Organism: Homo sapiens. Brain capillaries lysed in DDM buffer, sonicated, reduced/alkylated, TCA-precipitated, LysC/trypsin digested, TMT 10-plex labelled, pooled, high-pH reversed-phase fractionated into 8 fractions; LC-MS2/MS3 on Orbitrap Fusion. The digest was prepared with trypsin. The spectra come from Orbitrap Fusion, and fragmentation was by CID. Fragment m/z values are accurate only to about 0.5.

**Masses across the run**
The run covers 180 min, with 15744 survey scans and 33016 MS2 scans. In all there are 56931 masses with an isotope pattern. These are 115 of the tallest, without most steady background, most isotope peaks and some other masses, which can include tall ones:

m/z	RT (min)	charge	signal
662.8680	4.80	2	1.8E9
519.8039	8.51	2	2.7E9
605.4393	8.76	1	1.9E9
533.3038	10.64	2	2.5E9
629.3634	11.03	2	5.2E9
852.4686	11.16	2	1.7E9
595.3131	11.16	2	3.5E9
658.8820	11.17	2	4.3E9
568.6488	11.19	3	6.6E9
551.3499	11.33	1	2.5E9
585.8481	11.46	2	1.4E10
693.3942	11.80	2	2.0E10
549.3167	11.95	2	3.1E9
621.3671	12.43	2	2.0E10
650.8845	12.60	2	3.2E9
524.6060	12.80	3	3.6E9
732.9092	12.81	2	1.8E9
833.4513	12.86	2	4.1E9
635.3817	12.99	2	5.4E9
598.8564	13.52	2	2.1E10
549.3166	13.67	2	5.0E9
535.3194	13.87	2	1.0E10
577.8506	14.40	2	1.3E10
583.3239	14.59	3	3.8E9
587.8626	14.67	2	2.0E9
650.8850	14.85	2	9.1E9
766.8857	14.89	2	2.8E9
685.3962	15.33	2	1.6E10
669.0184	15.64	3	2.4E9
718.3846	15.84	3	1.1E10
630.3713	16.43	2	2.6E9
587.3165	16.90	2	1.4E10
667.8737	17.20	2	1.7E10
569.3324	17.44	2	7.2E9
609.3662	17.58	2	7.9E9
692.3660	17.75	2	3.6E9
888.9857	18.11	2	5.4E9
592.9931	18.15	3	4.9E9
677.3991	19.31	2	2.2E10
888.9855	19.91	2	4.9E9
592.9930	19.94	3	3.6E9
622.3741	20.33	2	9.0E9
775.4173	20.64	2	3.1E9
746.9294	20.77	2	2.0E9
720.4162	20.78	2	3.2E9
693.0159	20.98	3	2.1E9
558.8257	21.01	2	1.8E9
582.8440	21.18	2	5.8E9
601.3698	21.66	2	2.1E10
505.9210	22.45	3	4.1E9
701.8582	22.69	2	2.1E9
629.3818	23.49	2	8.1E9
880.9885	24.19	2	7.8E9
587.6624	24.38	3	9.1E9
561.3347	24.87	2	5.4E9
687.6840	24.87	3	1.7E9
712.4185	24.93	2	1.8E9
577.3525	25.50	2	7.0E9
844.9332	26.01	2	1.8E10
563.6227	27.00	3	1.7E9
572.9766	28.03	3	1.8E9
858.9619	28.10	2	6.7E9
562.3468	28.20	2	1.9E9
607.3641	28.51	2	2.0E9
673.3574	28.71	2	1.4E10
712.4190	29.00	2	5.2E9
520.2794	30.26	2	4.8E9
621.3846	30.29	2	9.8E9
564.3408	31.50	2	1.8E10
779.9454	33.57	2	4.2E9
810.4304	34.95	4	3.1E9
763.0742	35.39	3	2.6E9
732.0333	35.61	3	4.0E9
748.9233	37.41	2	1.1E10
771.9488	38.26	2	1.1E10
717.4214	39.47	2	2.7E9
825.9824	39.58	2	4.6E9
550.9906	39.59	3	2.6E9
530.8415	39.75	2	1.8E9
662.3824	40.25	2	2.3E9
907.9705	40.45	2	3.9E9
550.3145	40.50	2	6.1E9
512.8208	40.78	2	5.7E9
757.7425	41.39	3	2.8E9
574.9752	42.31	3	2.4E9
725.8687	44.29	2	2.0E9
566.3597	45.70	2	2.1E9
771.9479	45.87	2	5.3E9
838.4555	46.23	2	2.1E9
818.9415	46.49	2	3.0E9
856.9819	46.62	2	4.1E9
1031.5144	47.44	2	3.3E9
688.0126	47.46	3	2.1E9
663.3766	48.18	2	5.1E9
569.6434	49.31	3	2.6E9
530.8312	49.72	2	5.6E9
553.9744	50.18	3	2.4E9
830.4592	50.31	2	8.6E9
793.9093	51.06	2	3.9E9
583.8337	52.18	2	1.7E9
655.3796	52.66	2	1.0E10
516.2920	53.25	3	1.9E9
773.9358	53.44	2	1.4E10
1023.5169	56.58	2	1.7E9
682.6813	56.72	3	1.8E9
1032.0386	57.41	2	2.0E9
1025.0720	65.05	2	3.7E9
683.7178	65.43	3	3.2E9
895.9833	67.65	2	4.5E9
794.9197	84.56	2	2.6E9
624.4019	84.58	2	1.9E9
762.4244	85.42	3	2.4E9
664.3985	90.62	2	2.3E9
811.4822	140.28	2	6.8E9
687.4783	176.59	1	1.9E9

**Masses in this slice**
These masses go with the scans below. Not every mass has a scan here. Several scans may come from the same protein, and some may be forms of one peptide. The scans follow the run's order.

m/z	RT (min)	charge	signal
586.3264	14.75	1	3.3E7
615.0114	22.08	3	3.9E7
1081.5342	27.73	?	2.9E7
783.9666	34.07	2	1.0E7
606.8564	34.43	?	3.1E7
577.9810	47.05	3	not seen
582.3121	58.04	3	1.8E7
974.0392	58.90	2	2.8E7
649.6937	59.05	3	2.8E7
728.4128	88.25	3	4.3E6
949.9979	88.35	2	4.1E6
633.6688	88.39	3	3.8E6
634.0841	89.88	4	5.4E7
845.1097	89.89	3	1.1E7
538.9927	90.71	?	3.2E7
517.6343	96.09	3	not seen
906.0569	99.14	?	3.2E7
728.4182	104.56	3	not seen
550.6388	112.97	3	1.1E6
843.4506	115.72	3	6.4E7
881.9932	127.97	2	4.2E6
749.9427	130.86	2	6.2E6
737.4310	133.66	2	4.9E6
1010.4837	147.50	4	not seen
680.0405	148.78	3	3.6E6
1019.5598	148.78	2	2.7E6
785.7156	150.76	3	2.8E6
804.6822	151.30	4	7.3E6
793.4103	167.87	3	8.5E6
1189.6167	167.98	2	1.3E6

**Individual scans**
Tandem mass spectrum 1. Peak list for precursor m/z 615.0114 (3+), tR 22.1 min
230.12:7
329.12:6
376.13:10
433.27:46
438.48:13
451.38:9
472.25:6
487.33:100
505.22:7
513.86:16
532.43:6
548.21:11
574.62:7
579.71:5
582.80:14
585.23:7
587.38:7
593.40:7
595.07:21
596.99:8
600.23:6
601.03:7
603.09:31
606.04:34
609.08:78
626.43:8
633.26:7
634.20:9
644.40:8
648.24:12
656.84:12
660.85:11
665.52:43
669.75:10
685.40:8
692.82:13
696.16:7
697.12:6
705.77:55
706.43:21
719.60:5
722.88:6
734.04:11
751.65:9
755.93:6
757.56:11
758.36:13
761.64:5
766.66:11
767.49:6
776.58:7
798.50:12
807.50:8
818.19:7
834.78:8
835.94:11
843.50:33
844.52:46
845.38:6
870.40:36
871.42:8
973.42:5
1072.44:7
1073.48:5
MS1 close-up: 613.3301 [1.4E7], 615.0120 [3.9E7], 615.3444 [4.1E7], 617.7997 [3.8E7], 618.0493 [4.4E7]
Peak annotations: b6^2 (487.33), prec-18^3 (609.08), b10^2 (705.77), y2 (433.27), y6 (870.40), y11^2 (758.36), b9^2 (648.24), y3 (548.21), y1 (376.13), y6 iso1 (871.42), y4 (685.40), b3-18 (587.38), b1 (329.12), b8^2 (579.71), b6 (973.42)
Call: [TMT6plex]-VLYRPDGQHDGK[TMT6plex] [fairly high, 95%]
Protein: Contactin-1 (CNTN1, Q12860)

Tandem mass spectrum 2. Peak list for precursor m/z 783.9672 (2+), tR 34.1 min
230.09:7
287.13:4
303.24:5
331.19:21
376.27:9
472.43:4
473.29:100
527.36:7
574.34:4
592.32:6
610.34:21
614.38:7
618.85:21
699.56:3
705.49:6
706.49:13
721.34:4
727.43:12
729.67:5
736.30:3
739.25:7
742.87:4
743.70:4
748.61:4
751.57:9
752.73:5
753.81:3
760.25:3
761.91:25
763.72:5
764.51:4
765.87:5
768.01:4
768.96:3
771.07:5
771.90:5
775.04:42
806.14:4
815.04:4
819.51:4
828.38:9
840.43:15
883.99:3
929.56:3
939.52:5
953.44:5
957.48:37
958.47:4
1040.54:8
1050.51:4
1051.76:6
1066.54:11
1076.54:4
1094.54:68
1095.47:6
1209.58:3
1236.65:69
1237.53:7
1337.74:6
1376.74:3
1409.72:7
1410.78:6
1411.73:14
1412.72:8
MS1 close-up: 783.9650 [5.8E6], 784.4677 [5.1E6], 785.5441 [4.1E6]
Peak annotations: y2 (473.29), y9 (1236.65), b8 (1094.54), prec-18^2 (775.04), b7 (957.48), b1 (331.19), y3 (610.34), y9^2 (618.85), y5 (840.43), b5 (727.43), a8 (1066.54), y1 (376.27), b6 (828.38), y7 (1040.54), y9 iso1 (1237.53), b4 (614.38), b3 (527.36), y4 (739.25), b8 iso1 (1095.47), y3-18 (592.32), a1 (303.24), y6 (953.44), b7-18 (939.52), b7 iso1 (958.47), b8-18 (1076.54), y4-18 (721.34), a7 (929.56)
Call: [TMT6plex]-TPVSITEHPK[TMT6plex] [high, 99%]
Protein: Cytoplasmic dynein 1 heavy chain 1 (DYNC1H1, Q14204)

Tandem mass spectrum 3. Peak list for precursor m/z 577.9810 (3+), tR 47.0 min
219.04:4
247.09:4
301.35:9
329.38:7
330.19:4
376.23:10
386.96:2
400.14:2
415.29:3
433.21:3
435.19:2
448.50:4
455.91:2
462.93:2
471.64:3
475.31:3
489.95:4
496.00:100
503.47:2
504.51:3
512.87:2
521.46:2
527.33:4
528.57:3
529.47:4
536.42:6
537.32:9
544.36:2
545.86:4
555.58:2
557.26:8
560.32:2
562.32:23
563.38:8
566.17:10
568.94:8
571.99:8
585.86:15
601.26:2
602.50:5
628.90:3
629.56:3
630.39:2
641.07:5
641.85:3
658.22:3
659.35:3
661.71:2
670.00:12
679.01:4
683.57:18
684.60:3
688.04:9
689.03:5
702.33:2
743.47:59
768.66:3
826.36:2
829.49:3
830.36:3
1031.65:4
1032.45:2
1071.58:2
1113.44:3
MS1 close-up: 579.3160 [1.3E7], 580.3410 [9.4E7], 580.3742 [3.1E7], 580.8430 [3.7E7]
Peak annotations: y12^3 (496.00), y12^2 (743.47), y3 (562.32), b11^2 or y9-18^2 (585.86), b13-18^2 (670.00), y1 (376.23), prec-18^3 (571.99), y3 iso1 (563.38), b10^2 (536.42), b2 (247.09), a2 (219.04), b13^2 (679.01), y8^2 (529.47), y10^2 (659.35), b4 (415.29), y2 (475.31), b10 (1071.58)
Call: FVPAEMGTHTVSVK[TMT6plex] [high, 99%]
Protein: Filamin-A (FLNA, P21333)

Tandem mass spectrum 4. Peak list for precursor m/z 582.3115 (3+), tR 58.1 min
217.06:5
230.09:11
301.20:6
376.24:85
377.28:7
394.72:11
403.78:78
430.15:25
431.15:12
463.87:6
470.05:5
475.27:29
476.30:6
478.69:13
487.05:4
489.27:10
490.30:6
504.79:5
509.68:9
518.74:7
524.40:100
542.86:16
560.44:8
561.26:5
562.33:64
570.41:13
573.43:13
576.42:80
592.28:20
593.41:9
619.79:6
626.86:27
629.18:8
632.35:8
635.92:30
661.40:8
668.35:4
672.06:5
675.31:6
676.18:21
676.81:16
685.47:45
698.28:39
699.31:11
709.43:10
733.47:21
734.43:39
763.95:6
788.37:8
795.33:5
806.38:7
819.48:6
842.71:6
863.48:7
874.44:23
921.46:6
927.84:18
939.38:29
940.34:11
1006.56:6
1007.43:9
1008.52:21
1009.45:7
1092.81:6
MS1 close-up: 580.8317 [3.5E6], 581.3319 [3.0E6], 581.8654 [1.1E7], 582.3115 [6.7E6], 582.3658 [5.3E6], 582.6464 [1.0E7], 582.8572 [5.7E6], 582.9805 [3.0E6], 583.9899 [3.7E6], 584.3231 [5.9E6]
Peak annotations: y8^2 (524.40), y1 (376.24), prec-18^3 (576.42), y5^2 (403.78), y3 (562.33), b13^2 (685.47), b6 (698.28), b12^2 (635.92), b9 (939.38), y2 (475.27), b12-18^2 (626.86), b11^2 (592.28), b13-17^2 or b13-18^2 (676.81), b6 iso1 (699.31), b9 iso1 (940.34), y4 (709.43), b10-18^2 or y12^3 (509.68), y5-18 (788.37), b10^2 (518.74), y5 (806.38), y1 iso1 (377.28), y12^2 (763.95), y2 iso1 (476.30), b9-18 (921.46), b7 (795.33)
Call: FADQHVPGSPFSVK[TMT6plex] [high, 99%]
Protein: Filamin-A (FLNA, P21333)

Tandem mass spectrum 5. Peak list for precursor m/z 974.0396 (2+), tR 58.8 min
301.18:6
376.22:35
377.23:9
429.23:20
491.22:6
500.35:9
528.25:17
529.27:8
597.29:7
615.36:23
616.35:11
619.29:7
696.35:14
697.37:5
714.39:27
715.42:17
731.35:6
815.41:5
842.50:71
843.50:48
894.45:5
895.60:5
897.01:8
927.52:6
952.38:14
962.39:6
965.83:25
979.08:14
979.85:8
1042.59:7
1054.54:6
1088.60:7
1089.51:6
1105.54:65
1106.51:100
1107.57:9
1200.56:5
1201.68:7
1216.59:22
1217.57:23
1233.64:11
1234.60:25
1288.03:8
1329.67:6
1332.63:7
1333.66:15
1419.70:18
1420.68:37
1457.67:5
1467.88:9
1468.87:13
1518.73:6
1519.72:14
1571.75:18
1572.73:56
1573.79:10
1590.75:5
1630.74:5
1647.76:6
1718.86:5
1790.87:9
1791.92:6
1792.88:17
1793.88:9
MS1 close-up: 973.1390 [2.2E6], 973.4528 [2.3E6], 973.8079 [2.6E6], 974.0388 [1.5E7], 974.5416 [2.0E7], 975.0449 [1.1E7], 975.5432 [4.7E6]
Peak annotations: b6 (842.50), y7 (1105.54), b6 iso1 (843.50), y1 (376.22), b5 (714.39), prec-17^2 (965.83), b4 (615.36), y8-17 (1216.59), b2 (429.23), b12 (1571.75), y10 (1419.70), b3 (528.25), b5-18 (696.35), y8 (1233.64), b4 iso1 (616.35), a3 (500.35), y1 iso1 (377.23), b3 iso1 (529.27), b4-18 (597.29), y9 (1332.63), y3 (619.29), y7-17 (1088.60), b1 (301.18), y2 (491.22), y11 (1518.73), y5 (894.45), b9 (1200.56)
Call: [TMT6plex]-AQVSVQPNFQQDK[TMT6plex] [high, 99%]
Protein: Prostaglandin-H2 D-isomerase (PTGDS, P41222)

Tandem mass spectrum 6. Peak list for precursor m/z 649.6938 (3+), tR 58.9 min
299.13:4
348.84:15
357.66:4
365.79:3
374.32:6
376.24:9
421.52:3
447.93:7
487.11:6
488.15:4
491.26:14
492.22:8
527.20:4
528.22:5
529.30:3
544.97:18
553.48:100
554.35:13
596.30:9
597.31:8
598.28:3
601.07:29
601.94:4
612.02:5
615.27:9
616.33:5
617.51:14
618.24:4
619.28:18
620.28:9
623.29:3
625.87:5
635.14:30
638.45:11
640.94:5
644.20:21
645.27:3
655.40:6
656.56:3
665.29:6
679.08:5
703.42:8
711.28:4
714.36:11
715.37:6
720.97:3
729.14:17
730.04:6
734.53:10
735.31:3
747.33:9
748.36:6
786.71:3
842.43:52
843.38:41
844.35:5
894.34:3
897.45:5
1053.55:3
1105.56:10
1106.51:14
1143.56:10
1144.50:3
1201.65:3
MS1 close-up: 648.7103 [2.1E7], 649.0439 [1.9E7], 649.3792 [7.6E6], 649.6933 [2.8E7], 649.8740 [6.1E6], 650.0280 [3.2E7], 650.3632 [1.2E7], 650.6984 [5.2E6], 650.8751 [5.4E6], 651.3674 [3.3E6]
Same neutral mass as scan 5, at another charge and at about the same time. Shared peaks include that scan's b4, b5, b6, y1, y2, y3, y5 and y7.
Peak annotations: y7^2 (553.48), b6 (842.43), b9^2 (601.07), y3 (619.28), b11^2 (729.14), y8^2 (617.51), y2 (491.26), b5 (714.36), y7 (1105.56), b4 (615.27), y3 iso1 (620.28), y1 (376.24), y4 (747.33), b5 iso1 (715.37), b3 (528.22), b8^2 (527.20), b8 (1053.55), y5 (894.34)
Call: [TMT6plex]-AQVSVQPNFQQDK[TMT6plex] [high, 99%]
Protein: Prostaglandin-H2 D-isomerase (PTGDS, P41222)

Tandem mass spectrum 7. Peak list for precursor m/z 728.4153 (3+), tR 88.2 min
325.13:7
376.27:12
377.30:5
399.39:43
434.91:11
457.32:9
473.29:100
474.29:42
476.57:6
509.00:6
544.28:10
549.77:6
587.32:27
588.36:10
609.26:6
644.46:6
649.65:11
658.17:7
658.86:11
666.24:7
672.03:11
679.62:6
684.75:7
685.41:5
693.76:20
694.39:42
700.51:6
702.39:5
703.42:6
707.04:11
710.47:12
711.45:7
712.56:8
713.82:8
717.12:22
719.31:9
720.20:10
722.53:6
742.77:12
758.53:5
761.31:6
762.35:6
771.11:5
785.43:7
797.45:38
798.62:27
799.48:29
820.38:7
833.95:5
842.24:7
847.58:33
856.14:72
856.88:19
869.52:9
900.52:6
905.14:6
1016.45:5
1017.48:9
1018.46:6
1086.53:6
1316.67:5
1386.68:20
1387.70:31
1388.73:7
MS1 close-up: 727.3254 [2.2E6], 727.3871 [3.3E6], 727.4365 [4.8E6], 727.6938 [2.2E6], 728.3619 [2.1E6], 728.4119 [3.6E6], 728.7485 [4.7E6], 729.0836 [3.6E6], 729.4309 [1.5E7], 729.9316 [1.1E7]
Peak annotations: y2 (473.29), b16^2 (856.14), y5^2 (399.39), y2 iso1 (474.29), y5 (797.45), y3 (587.32), b13 (1386.68), b13^2 (693.76), b14^2 (742.77), y1 (376.27), y11-18^2 (710.47), y16^3 (672.03), y6^2 (434.91), y3 iso1 (588.36), y11^2 (719.31), b6^2 (325.13), y8^2 (549.77), y4 (700.51)
Call: VAPDEHPILLTEAPLNPK[TMT6plex] [high, 98%]
Protein: Beta-actin-like protein 2 (ACTBL2, Q562R1)

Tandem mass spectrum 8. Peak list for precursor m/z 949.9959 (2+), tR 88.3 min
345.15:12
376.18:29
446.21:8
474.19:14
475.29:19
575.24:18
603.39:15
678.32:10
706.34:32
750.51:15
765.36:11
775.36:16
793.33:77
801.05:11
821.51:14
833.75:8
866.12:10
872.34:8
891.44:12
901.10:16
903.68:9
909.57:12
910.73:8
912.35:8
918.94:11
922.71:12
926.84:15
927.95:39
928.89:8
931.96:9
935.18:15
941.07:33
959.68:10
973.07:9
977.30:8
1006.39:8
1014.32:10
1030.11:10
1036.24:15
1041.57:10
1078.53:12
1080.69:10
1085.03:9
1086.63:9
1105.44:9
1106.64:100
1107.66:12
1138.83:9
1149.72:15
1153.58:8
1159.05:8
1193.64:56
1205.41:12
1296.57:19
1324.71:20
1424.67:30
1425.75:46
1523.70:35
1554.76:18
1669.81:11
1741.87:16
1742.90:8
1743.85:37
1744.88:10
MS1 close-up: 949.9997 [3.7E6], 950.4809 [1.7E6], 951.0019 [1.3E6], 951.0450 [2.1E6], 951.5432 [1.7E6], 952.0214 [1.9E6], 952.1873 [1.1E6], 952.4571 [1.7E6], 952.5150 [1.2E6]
Peak annotations: y8 (1106.64), b5 (793.33), y9 (1193.64), y11 (1425.75), b12 (1523.70), prec-18^2 (941.07), b4 (706.34), b11 (1424.67), y1 (376.18), y10 (1324.71), b10 (1296.57), y2 (475.29), y12 (1554.76), b3 (575.24), b5-18 (775.36), y4 (750.51), y3 (603.39), y5 (821.51), b2 (474.19), y8 iso1 (1107.66), b8 (1078.53), b1 (345.15), a5 (765.36), a4 (678.32), b6-18 (872.34), b7 (977.30), a2 (446.21)
Call: [TMT6plex]-DETMSPSTAFQVK[TMT6plex] [high, 99%]
Protein: Contactin-1 (CNTN1, Q12860)

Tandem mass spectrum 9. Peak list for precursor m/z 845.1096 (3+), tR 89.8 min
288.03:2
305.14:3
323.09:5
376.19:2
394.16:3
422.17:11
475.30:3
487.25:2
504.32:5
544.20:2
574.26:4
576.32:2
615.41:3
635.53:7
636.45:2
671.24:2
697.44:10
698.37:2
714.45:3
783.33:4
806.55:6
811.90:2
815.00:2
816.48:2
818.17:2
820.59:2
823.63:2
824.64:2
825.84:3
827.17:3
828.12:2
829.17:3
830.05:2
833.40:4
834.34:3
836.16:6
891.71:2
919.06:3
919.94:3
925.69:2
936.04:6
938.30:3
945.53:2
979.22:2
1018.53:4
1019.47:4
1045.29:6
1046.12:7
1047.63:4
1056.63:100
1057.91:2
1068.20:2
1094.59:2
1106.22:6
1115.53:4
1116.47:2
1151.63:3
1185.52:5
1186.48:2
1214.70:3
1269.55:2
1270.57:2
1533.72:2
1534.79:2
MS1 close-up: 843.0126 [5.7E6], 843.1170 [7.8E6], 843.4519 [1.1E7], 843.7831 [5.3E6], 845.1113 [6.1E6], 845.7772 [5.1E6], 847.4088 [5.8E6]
Peak annotations: y19^2 (1056.63), b4 (422.17), y16^2 (936.04), y20^2 (1106.22), b3 (323.09), b10-17 (1018.53), y19-18^2 (1047.63), y10 (1151.63), a4 (394.16), b3-18 (305.14), y1 (376.19)
Call: GQHVPGSPFQFTVGPLGEGGAHK[TMT6plex] [fairly high, 90%]
Protein: Filamin-A (FLNA, P21333) (or a close relative)

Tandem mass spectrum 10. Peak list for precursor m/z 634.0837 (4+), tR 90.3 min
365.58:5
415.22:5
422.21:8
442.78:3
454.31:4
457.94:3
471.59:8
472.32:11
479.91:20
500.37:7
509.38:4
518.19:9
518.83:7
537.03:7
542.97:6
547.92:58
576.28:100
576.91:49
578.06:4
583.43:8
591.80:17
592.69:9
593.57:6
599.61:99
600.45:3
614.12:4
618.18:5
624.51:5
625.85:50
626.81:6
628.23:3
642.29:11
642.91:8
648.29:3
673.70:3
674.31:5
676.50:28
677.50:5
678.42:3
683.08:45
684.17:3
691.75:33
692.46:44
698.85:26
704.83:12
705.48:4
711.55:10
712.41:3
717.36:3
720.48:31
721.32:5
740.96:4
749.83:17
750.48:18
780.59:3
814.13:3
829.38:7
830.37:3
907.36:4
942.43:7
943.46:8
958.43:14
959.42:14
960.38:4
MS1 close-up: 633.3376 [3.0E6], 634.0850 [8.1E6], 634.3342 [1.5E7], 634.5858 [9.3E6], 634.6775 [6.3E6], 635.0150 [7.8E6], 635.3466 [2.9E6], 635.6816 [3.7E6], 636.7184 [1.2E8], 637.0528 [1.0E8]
Peak annotations: b6 (576.28), y9^2 (547.92), y11^2 (625.85), b13-18^2 (683.08), b13^2 (691.75), b14^2 (720.48), y12^2 (676.50), b11^2 (591.80), y13^2 (749.83), y19^3 (704.83), b12^2 (642.29), b14-18^2 (711.55), b10^2 (518.19), b4 (422.21), b9 (907.36), y14^2 (814.13)
Call: GQHVPGSPFQFTVGPLGEGGAHK[TMT6plex] [high, 99%]
Protein: Filamin-A (FLNA, P21333) (or a close relative)

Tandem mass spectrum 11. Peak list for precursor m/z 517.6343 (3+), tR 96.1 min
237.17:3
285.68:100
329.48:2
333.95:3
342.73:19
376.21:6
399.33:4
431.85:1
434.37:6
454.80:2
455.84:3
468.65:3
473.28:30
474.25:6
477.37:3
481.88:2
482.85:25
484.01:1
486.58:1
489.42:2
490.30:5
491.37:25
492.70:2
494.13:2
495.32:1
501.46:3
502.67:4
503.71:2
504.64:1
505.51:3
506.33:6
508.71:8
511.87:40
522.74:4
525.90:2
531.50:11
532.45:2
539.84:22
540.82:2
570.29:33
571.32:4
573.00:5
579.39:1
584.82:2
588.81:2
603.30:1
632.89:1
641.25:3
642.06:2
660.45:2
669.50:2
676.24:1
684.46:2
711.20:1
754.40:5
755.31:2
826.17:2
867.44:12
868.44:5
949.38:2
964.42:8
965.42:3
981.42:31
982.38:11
Peak annotations: y3^2 (285.68), prec-18^3 (511.87), y3 (570.29), b8 (981.42), y2 (473.28), b8^2 (491.37), b9^2 (539.84), y4^2 (342.73), b7 (867.44), b8 iso1 (982.38), b9-17^2 (531.50), b8-17 (964.42), y2 iso1 (474.25), y1 (376.21), b7^2 (434.37), b6 (754.40), b7 iso1 (868.44), y3 iso1 (571.32), y5^2 (399.33), b5 (641.25), b8-17 iso1 (965.42), y2^2 (237.17), y6^2 (455.84), y4 (684.46), b6 iso1 (755.31)
Call: DFHQLLLNPPK[TMT6plex] [high, 99%]
Protein: Serine/threonine-protein phosphatase 6 regulatory subunit 2 (PPP6R2, O75170)

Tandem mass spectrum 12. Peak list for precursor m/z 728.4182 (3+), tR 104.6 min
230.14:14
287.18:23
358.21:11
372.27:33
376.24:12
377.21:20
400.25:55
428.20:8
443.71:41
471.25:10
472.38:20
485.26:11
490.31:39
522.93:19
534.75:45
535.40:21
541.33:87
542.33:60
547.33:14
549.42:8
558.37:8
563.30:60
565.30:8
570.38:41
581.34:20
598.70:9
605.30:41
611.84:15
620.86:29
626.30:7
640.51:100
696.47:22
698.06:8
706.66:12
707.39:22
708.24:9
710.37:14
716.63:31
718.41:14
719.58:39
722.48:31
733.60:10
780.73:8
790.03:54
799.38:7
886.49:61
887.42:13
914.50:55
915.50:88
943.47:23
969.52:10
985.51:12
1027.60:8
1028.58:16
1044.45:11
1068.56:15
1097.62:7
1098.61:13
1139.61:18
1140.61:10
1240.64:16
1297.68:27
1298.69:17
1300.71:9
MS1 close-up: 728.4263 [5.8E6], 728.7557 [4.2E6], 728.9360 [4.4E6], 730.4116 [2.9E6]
Peak annotations: b10-18^2 (640.51), y6 (886.49), b13^2 (790.03), b7^2 (534.75), y6^2 (443.71), y3 (605.30), b8^2 (570.38), y2 (490.31), prec-18^3 (722.48), b9^2 (620.86), b10 (1297.68), y7 (943.47), y8^2 (522.93), b8 (1139.61), b10 iso1 (1298.69), b9 (1240.64), b7 (1068.56), b9-18^2 (611.84), y4 (718.41), y6 iso1 (887.42), y1 (376.24), y8 (1044.45), y1-18 (358.21), b12^2 (733.60), b6 (969.52), b2 (471.25), b8 iso1 (1140.61), y9^2 (558.37), y9-18^2 (549.42), b13-18^2 (780.73), y8-17 (1027.60), b11^2 (698.06), y9-18 (1097.62)
Call: [TMT6plex]-LQLEQQVATGPALDNK[TMT6plex] [high, 99%]
Protein: Plexin-B2 (PLXNB2, O15031)

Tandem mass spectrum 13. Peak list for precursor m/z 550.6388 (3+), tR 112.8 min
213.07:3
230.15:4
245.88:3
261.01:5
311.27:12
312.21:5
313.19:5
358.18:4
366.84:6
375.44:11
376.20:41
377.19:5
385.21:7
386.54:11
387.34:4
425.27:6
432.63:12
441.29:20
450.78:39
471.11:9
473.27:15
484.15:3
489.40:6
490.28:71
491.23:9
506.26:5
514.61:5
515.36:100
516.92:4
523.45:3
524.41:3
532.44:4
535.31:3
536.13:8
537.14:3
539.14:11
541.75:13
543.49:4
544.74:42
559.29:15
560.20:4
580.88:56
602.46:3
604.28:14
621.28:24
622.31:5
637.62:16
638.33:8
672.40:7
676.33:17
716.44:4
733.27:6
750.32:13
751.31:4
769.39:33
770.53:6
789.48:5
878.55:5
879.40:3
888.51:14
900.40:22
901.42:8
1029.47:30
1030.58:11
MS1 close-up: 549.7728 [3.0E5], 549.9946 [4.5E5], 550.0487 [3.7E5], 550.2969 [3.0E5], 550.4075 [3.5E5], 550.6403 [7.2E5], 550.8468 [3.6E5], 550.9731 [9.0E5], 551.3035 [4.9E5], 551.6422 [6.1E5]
Peak annotations: b7^2 (515.36), y2 (490.28), b8^2 (580.88), prec-18^3 (544.74), y1 (376.20), b6^2 (450.78), b5 (769.39), b7 (1029.47), y3 (621.28), b6 (900.40), y5^2 (441.29), b9^2 (637.62), b3 (559.29), y2-17 (473.27), y3-17 (604.28), y4 (750.32), y3^2 (311.27), y5-17^2 or y5-18^2 (432.63), b7 iso1 (1030.58), y2 iso1 (491.23), b6 iso1 (901.42), b5^2 (385.21), y4-17 (733.27), b5 iso1 (770.53), y1 iso1 (377.19), y3 iso1 (622.31), y1-18 (358.18), b3 iso1 (560.20), y4 iso1 (751.31)
Call: [TMT6plex]-SLEPLMEMNK[TMT6plex] [high, 99%]
Protein: Disks large homolog 2 (DLG2, Q15700)

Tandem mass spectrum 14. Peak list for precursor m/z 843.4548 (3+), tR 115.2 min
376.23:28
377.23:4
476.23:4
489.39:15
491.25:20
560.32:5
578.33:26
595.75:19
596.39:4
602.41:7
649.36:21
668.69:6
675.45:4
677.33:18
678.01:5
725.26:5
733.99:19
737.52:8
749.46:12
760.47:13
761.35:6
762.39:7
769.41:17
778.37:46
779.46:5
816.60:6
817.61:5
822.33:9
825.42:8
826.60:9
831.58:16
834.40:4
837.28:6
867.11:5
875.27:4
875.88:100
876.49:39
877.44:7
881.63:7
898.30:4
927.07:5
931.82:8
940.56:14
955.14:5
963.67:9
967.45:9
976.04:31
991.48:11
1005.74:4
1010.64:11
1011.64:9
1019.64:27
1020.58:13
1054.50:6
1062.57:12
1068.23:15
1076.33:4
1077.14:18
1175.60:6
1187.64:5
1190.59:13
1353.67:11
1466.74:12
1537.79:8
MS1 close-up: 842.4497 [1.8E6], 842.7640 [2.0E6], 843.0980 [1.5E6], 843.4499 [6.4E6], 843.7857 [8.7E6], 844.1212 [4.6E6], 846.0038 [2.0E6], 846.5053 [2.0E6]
Peak annotations: b14^2 (875.88), y5 (778.37), b16^2 (976.04), y1 (376.23), b17^2 (1019.64), y3 (578.33), y4 (649.36), y2 (491.25), b11^2 (733.99), b9^2 (595.75), b10^2 (677.33), b18^2 (1077.14), b12^2 (769.41), b18-18^2 or y18-17^2 (1068.23), b15^2 (940.56), b12-18^2 or y5-18 (760.47), b9 (1190.59), y8 (1062.57), b11 (1466.74), y7 (991.48), b10 (1353.67), b17-18^2 (1010.64), b16-18^2 or b16-17^2 (967.45), b13^2 (826.60), b12 (1537.79), y9 (1175.60), b14-18^2 (867.11), y5 iso1 (779.46), y3-18 (560.32), b1 (377.23), b2 (476.23)
Call: [TMT6plex]-FVSQTNGNLYIANVEASDK[TMT6plex] [high, 99%]
Protein: Contactin-1 (CNTN1, Q12860)

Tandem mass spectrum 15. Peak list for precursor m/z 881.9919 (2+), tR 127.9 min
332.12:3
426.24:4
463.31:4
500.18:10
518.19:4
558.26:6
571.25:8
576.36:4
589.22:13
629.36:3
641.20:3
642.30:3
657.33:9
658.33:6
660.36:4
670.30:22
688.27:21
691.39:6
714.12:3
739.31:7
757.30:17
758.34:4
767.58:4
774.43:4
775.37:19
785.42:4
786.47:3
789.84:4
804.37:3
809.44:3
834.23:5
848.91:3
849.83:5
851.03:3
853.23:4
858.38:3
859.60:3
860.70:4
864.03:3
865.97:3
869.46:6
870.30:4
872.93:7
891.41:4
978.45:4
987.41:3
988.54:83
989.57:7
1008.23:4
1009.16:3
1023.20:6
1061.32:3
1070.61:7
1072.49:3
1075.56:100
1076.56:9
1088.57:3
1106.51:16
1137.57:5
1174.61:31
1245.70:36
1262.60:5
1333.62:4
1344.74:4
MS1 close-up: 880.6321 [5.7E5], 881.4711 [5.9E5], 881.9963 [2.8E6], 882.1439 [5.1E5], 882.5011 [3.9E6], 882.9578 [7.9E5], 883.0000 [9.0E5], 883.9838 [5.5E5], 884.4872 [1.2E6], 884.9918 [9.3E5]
Peak annotations: y8 (1075.56), y7 (988.54), y10 (1245.70), y9 (1174.61), b7-18 (670.30), b7 (688.27), b8 (775.37), b8-18 (757.30), b6 (589.22), b5-18 (500.18), y8 iso1 (1076.56), b6-18 (571.25), y7 iso1 (989.57), prec-18^2 (872.93), y3-18 (558.26), y4 (691.39), a7 (660.36), b5 (518.19), y6 (891.41), y3 (576.36), b8-18 iso1 (758.34), y11 (1344.74), y2 (463.31), b3 (332.12), b11 (1072.49), y5 (804.37)
Call: SPFSVAVSPSLDLSK[TMT6plex] [high, 99%]
Protein: Filamin-A (FLNA, P21333)

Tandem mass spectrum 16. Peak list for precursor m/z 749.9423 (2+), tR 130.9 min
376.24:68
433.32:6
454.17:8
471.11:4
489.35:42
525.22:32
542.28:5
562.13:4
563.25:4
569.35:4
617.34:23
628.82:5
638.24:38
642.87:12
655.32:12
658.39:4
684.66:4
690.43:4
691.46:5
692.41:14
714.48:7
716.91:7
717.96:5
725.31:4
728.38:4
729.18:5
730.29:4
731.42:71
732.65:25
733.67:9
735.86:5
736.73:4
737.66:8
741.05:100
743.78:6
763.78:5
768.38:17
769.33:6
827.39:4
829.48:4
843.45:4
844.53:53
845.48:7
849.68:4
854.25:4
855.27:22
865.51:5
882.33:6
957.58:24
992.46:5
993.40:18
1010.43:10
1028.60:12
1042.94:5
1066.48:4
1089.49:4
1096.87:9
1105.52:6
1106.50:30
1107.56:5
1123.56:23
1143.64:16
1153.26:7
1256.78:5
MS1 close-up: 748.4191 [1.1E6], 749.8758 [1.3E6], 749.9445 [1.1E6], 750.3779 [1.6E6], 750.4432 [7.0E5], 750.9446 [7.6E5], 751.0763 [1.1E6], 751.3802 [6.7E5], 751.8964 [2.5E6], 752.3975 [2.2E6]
Peak annotations: prec-18^2 (741.05), y4 (731.42), y1 (376.24), y5 (844.53), y2 (489.35), b6-17 (638.24), b5-17 (525.22), b10-17 (1106.50), y6 (957.58), b10 (1123.56), y3 (617.34), b9-17 (993.40), b7 (768.38), y8 (1143.64), y7 (1028.60), b6 (655.32), b9 (1010.43), b4-17 (454.17), y4-17 (714.48), y5 iso1 (845.48), b7 iso1 (769.33), b8 (882.33), b10-18 (1105.52), y9 (1256.78), b10-17 iso1 (1107.56), b5 (542.28), y9^2 (628.82), b9-18 (992.46), y5-17 (827.39), b4 (471.11)
Call: QNLDALLNQLK[TMT6plex] [high, 99%]
Protein: Cytoplasmic dynein 1 heavy chain 1 (DYNC1H1, Q14204)

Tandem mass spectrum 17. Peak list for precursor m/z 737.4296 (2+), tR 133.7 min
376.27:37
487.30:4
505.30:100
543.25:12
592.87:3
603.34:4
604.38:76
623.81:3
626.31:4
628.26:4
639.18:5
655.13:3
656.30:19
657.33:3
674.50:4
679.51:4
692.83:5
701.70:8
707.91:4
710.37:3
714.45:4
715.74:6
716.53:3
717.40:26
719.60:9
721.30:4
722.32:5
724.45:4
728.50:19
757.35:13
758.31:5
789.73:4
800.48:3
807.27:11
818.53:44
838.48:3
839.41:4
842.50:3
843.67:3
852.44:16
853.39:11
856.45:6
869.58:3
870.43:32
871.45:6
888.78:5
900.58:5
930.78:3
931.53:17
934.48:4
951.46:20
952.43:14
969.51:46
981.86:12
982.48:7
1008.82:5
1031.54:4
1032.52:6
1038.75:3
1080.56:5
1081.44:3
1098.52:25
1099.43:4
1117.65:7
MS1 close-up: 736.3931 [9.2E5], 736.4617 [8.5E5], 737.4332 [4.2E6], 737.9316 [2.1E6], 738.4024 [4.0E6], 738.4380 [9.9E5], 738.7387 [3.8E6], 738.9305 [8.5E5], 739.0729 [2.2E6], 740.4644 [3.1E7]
Peak annotations: y2 (505.30), y3 (604.38), b8 (969.51), y5 (818.53), y1 (376.27), b7 (870.43), y4 (717.40), b9 (1098.52), b8-18 (951.46), b5 (656.30), prec-18^2 (728.50), y6 (931.53), b7-18 (852.44), b8-18 iso1 (952.43), b6 (757.35), b4 (543.25), y7 (1117.65), b7 iso1 (871.45), b9-18 (1080.56), b6 iso1 (758.31), y2-18 (487.30), b9 iso1 (1099.43), y8^2 (623.81), y5-18 (800.48), b5 iso1 (657.33)
Call: INEWLTLVEK[TMT6plex] [high, 99%]
Protein: Cytoplasmic dynein 1 heavy chain 1 (DYNC1H1, Q14204)

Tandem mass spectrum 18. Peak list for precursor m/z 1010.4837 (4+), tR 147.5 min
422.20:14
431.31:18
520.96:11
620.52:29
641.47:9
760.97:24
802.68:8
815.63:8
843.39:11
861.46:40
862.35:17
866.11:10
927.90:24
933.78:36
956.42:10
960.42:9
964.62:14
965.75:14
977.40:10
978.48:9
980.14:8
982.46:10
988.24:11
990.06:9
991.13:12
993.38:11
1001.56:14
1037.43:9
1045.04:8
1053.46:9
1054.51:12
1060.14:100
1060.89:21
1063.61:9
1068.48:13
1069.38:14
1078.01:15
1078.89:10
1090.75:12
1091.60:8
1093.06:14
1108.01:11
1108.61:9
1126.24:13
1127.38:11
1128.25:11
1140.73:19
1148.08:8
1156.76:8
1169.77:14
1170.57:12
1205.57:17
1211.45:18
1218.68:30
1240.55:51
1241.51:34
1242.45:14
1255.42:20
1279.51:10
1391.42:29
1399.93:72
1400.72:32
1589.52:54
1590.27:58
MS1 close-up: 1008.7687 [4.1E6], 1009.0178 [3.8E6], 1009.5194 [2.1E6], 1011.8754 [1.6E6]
Peak annotations: y24^2 (1399.93), b27^2 (1589.52), b9 (1240.55), y6 (861.46), y24^3 (933.78), b9 iso1 (1241.51), b20^2 (1218.68), y24-18^2 (1391.42), y3 (620.52), y6^2 (431.31), y21^2 (1205.57), y6 iso1 (862.35), b7 (964.62), y7 (960.42), y13^2 (802.68), b12^2 (815.63)
Call: [TMT6plex]-DGSC[Carbamidomethyl]SVEYIPYEAGTYSLN[Deamidated]VTYGGHQVPGSPFK[TMT6plex] [low, 50%]; [TMT6plex]-DGSC[Carbamidomethyl]SVEYIPYEAGTYSLNVTYGGHQVPGSPFK[TMT6plex] at M+1 [very low, 10%]; [TMT6plex]-DGSC[Carbamidomethyl]SVEYIPYEAGTYSLNVTYGGHQ[Deamidated]VPGSPFK[TMT6plex] [very low, 10%]
Protein: Filamin-A (FLNA, P21333), if the peptide is right

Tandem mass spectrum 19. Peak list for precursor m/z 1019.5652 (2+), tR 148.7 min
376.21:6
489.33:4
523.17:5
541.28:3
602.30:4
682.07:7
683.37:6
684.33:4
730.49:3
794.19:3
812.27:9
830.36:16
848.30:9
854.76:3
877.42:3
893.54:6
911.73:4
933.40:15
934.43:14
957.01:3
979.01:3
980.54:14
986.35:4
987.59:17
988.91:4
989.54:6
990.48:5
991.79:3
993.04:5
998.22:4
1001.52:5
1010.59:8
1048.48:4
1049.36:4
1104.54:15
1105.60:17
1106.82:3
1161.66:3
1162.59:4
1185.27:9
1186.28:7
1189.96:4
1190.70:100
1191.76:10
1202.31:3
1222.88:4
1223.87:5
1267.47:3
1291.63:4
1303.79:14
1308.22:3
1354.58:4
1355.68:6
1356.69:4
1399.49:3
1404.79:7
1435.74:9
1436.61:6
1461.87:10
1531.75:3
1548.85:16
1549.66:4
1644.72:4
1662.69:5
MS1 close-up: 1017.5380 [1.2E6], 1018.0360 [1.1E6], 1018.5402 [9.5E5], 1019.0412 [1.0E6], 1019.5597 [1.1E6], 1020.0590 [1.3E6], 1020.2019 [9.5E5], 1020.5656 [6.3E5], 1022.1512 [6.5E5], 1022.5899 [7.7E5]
Peak annotations: y8 (1190.70), y12 (1548.85), b8-18 (830.36), y6 (980.54), y9 (1303.79), y11 (1461.87), y8 iso1 (1191.76), b8 (848.30), prec-18^2 (1010.59), y10 (1404.79), y5 (893.54), b13 (1436.61), y1 (376.21), b15 (1662.69), b14 (1549.66), y3 (602.30), y2 (489.33), b15-18 (1644.72), y4 (730.49)
Call: C[Carbamidomethyl]ESISGTLPISYQLLK[TMT6plex] [fairly high, 90%]
Protein: Platelet endothelial cell adhesion molecule (PECAM1, P16284)

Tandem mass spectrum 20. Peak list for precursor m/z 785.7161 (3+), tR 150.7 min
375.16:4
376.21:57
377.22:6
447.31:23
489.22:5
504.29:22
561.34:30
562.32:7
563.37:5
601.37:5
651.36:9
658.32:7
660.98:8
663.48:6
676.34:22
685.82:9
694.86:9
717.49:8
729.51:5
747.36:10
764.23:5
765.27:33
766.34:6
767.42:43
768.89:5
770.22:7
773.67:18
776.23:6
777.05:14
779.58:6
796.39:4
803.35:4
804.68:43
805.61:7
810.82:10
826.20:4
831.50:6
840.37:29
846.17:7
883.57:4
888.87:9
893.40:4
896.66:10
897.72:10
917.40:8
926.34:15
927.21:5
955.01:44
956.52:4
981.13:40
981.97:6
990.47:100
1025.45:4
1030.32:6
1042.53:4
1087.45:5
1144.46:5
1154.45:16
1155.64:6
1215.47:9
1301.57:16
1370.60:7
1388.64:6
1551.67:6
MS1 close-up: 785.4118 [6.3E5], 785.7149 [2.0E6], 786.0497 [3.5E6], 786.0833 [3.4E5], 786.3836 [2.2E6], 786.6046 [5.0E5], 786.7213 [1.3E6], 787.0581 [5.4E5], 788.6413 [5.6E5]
Peak annotations: b16^2 (990.47), y1 (376.21), b15^2 (955.01), b11^2 (804.68), b10-18^2 (767.42), b4 (765.27), y4 (561.34), b12^2 (840.37), y2 (447.31), y3 (504.29), y5 (676.34), b8 (1301.57), b7 (1154.45), b14^2 (926.34), b9-18^2 (685.82), b9^2 (694.86), b8^2 (651.36), b13-18^2 (888.87), b14-18^2 (917.40), y4 iso1 (562.32), y5-18 (658.32), b9-18 (1370.60), b9 (1388.64), y1 iso1 (377.22), b10^2 (776.23), b12-18^2 (831.50), b4 iso1 (766.34), b10 (1551.67), b7 iso1 (1155.64), y10^2 (601.37), b6 (1025.45)
Call: [TMT6plex]-DWSFPYEFSYGADGGAK[TMT6plex] [high, 99%]
Protein: Atlastin-1 (ATL1, Q8WXF7)

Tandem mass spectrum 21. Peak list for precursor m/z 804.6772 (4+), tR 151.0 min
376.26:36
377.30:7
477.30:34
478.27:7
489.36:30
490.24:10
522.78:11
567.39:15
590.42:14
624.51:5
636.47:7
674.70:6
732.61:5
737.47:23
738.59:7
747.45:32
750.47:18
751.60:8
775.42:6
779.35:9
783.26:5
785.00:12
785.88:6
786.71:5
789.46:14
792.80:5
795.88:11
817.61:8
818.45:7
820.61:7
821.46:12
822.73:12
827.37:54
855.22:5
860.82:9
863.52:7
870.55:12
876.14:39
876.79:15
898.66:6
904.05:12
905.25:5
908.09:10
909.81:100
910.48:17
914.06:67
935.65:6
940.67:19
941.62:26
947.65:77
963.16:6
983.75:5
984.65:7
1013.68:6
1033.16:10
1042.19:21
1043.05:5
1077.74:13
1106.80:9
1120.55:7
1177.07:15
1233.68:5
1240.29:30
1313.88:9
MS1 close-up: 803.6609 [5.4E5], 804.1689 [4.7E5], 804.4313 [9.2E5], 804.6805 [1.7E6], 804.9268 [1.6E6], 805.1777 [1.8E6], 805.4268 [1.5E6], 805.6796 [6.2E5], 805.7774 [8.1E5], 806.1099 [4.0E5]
Peak annotations: y1 (376.26), y2 (477.30), b24^2 (1240.29), y4 (737.47), y18^2 (1042.19), y25^3 (910.48), y14^2 (876.79), y3 (590.42), b15^2 (789.46), y19^2 (1077.74), y18-18^2 (1033.16), b21^2 (1106.80), b25^2 (1313.88), y1 iso1 (377.30), y4 iso1 (738.59), y2 iso1 (478.27), y17^2 (1013.68), b18^2 (963.16), b14^2 (732.61)
Call: [TMT6plex]-GNSGLGFSIAGGTDNPHIGDDPGIFITK[TMT6plex] [fairly high, 90%]
Protein: Disks large homolog 2 (DLG2, Q15700)

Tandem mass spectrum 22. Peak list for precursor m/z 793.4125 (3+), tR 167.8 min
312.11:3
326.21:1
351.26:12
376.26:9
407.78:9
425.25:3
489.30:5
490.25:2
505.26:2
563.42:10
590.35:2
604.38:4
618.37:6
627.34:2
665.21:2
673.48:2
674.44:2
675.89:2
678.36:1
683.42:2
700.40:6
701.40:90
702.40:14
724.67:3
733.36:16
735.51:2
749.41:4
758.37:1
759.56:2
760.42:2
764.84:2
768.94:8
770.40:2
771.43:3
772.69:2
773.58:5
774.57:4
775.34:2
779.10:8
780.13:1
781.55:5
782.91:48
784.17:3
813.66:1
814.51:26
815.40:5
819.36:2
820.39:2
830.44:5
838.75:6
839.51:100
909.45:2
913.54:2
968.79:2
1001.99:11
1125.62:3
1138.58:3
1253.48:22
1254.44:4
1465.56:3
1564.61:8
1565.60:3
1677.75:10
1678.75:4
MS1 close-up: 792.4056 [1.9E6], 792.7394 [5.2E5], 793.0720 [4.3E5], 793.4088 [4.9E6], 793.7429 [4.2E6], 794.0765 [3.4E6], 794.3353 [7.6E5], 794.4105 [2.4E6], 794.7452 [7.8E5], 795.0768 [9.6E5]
Peak annotations: b12^2 (839.51), y4 (701.40), b11^2 (782.91), y5 (814.51), b8 (1253.48), b10^2 (733.36), y4 iso1 (702.40), y4^2 (351.26), b15^2 or y15^2 (1001.99), y8^2 (563.42), b12 (1677.75), y1 (376.26), y5^2 (407.78), b11 (1564.61), b3 (618.37), b12-18^2 (830.44), y2 (489.30), b8 iso1 (1254.44), b12 iso1 (1678.75), y3 (604.38), b4 (749.41), b11 iso1 (1565.60), b10 (1465.56), b7 (1138.58), y8 (1125.62), b8^2 (627.34), y6 (913.54), b5 (909.45)
Call: [TMT6plex]-FLQMC[Carbamidomethyl]NDDPDVLPDLK[TMT6plex] [high, 99%]
Protein: 2-oxoglutarate dehydrogenase complex component E1 (OGDH, Q02218)

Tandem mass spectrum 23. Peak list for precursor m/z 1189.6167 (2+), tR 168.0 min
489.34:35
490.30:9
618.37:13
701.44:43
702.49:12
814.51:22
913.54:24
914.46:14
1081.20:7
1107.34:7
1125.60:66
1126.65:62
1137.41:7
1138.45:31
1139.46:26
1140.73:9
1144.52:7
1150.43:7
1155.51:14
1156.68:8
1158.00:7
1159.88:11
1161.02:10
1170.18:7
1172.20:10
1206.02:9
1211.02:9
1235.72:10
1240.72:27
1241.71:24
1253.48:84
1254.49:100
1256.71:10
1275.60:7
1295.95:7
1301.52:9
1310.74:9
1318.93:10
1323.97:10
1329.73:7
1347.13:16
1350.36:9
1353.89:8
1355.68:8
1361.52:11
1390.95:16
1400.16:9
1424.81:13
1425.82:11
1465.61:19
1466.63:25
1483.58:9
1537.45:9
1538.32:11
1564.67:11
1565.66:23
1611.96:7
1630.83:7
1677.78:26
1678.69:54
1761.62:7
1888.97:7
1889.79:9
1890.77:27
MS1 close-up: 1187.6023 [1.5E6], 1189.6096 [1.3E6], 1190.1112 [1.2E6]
The same neutral mass as scan 22, at another charge and at about the same time. Shared peaks include that scan's b10, b11, b12, y2, y4, y5, y6 and y8.
Peak annotations: b8 (1253.48), y8 (1125.60), y4 (701.44), y2 (489.34), b7 (1138.45), y9 (1240.72), b12 (1677.78), b7 iso1 (1139.46), y9 iso1 (1241.71), y6 (913.54), y5 (814.51), b10 (1465.61), y6 iso1 (914.46), b3 (618.37), y4 iso1 (702.49), b11 (1564.67), b2 (490.30), b14 (1889.79), y10 (1355.68), y14 (1888.97), y12-18 (1611.96)
Call: [TMT6plex]-FLQMC[Carbamidomethyl]NDDPDVLPDLK[TMT6plex] [high, 99%]
Protein: 2-oxoglutarate dehydrogenase complex component E1 (OGDH, Q02218)

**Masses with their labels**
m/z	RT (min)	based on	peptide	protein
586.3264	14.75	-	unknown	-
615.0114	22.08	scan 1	[TMT6plex]-VLYRPDGQHDGK[TMT6plex]	CNTN1
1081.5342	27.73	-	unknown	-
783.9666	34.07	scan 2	[TMT6plex]-TPVSITEHPK[TMT6plex]	DYNC1H1
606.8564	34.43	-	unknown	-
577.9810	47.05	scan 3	FVPAEMGTHTVSVK[TMT6plex]	FLNA
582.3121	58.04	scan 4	FADQHVPGSPFSVK[TMT6plex]	FLNA
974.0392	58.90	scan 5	[TMT6plex]-AQVSVQPNFQQDK[TMT6plex]	PTGDS
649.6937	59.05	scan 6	[TMT6plex]-AQVSVQPNFQQDK[TMT6plex]	PTGDS
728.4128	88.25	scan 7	VAPDEHPILLTEAPLNPK[TMT6plex]	ACTBL2
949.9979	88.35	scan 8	[TMT6plex]-DETMSPSTAFQVK[TMT6plex]	CNTN1
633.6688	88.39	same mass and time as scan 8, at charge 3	[TMT6plex]-DETMSPSTAFQVK[TMT6plex]	CNTN1
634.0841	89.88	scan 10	GQHVPGSPFQFTVGPLGEGGAHK[TMT6plex]	FLNA (or a close relative)
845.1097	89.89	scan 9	GQHVPGSPFQFTVGPLGEGGAHK[TMT6plex]	FLNA (or a close relative)
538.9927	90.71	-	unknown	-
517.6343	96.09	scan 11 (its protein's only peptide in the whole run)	DFHQLLLNPPK[TMT6plex]	PPP6R2 (rests on one peptide)
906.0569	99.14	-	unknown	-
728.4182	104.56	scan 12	[TMT6plex]-LQLEQQVATGPALDNK[TMT6plex]	PLXNB2
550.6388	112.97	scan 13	[TMT6plex]-SLEPLMEMNK[TMT6plex]	DLG2
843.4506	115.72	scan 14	[TMT6plex]-FVSQTNGNLYIANVEASDK[TMT6plex]	CNTN1
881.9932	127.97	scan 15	SPFSVAVSPSLDLSK[TMT6plex]	FLNA
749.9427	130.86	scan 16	QNLDALLNQLK[TMT6plex]	DYNC1H1
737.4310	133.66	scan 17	INEWLTLVEK[TMT6plex]	DYNC1H1
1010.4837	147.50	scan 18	[TMT6plex]-DGSC[Carbamidomethyl]SVEYIPYEAGTYSLN[Deamidated]VTYGGHQVPGSPFK[TMT6plex] (uncertain)	FLNA, if the peptide is right
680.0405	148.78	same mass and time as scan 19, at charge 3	C[Carbamidomethyl]ESISGTLPISYQLLK[TMT6plex]	PECAM1
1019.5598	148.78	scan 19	C[Carbamidomethyl]ESISGTLPISYQLLK[TMT6plex]	PECAM1
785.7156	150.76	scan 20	[TMT6plex]-DWSFPYEFSYGADGGAK[TMT6plex]	ATL1
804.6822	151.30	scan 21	[TMT6plex]-GNSGLGFSIAGGTDNPHIGDDPGIFITK[TMT6plex]	DLG2
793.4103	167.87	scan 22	[TMT6plex]-FLQMC[Carbamidomethyl]NDDPDVLPDLK[TMT6plex]	OGDH
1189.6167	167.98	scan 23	[TMT6plex]-FLQMC[Carbamidomethyl]NDDPDVLPDLK[TMT6plex]	OGDH

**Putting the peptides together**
- Scans 1, 8 and 14: 3 peptides of Contactin-1 (CNTN1, Q12860). These scans cover residues 188-206, 771-783 and 942-953 of its 1018 residues.
- Scans 2, 16 and 17: 3 peptides of Cytoplasmic dynein 1 heavy chain 1 (DYNC1H1, Q14204). These scans cover residues 1361-1371 and 1688-1707 of its 4646 residues.
- Scans 3, 4, 9, 10 and 15: 4 peptides of Filamin-A (FLNA, P21333). These scans cover residues 959-973, 2120-2133, 2202-2215 and 2218-2240 of its 2647 residues. 1 of the peptides could also come from a close relative. Scan 18 may belong here too.
- Scans 13 and 21: 2 peptides of Disks large homolog 2 (DLG2, Q15700). These scans cover residues 104-131 and 800-809 of its 870 residues.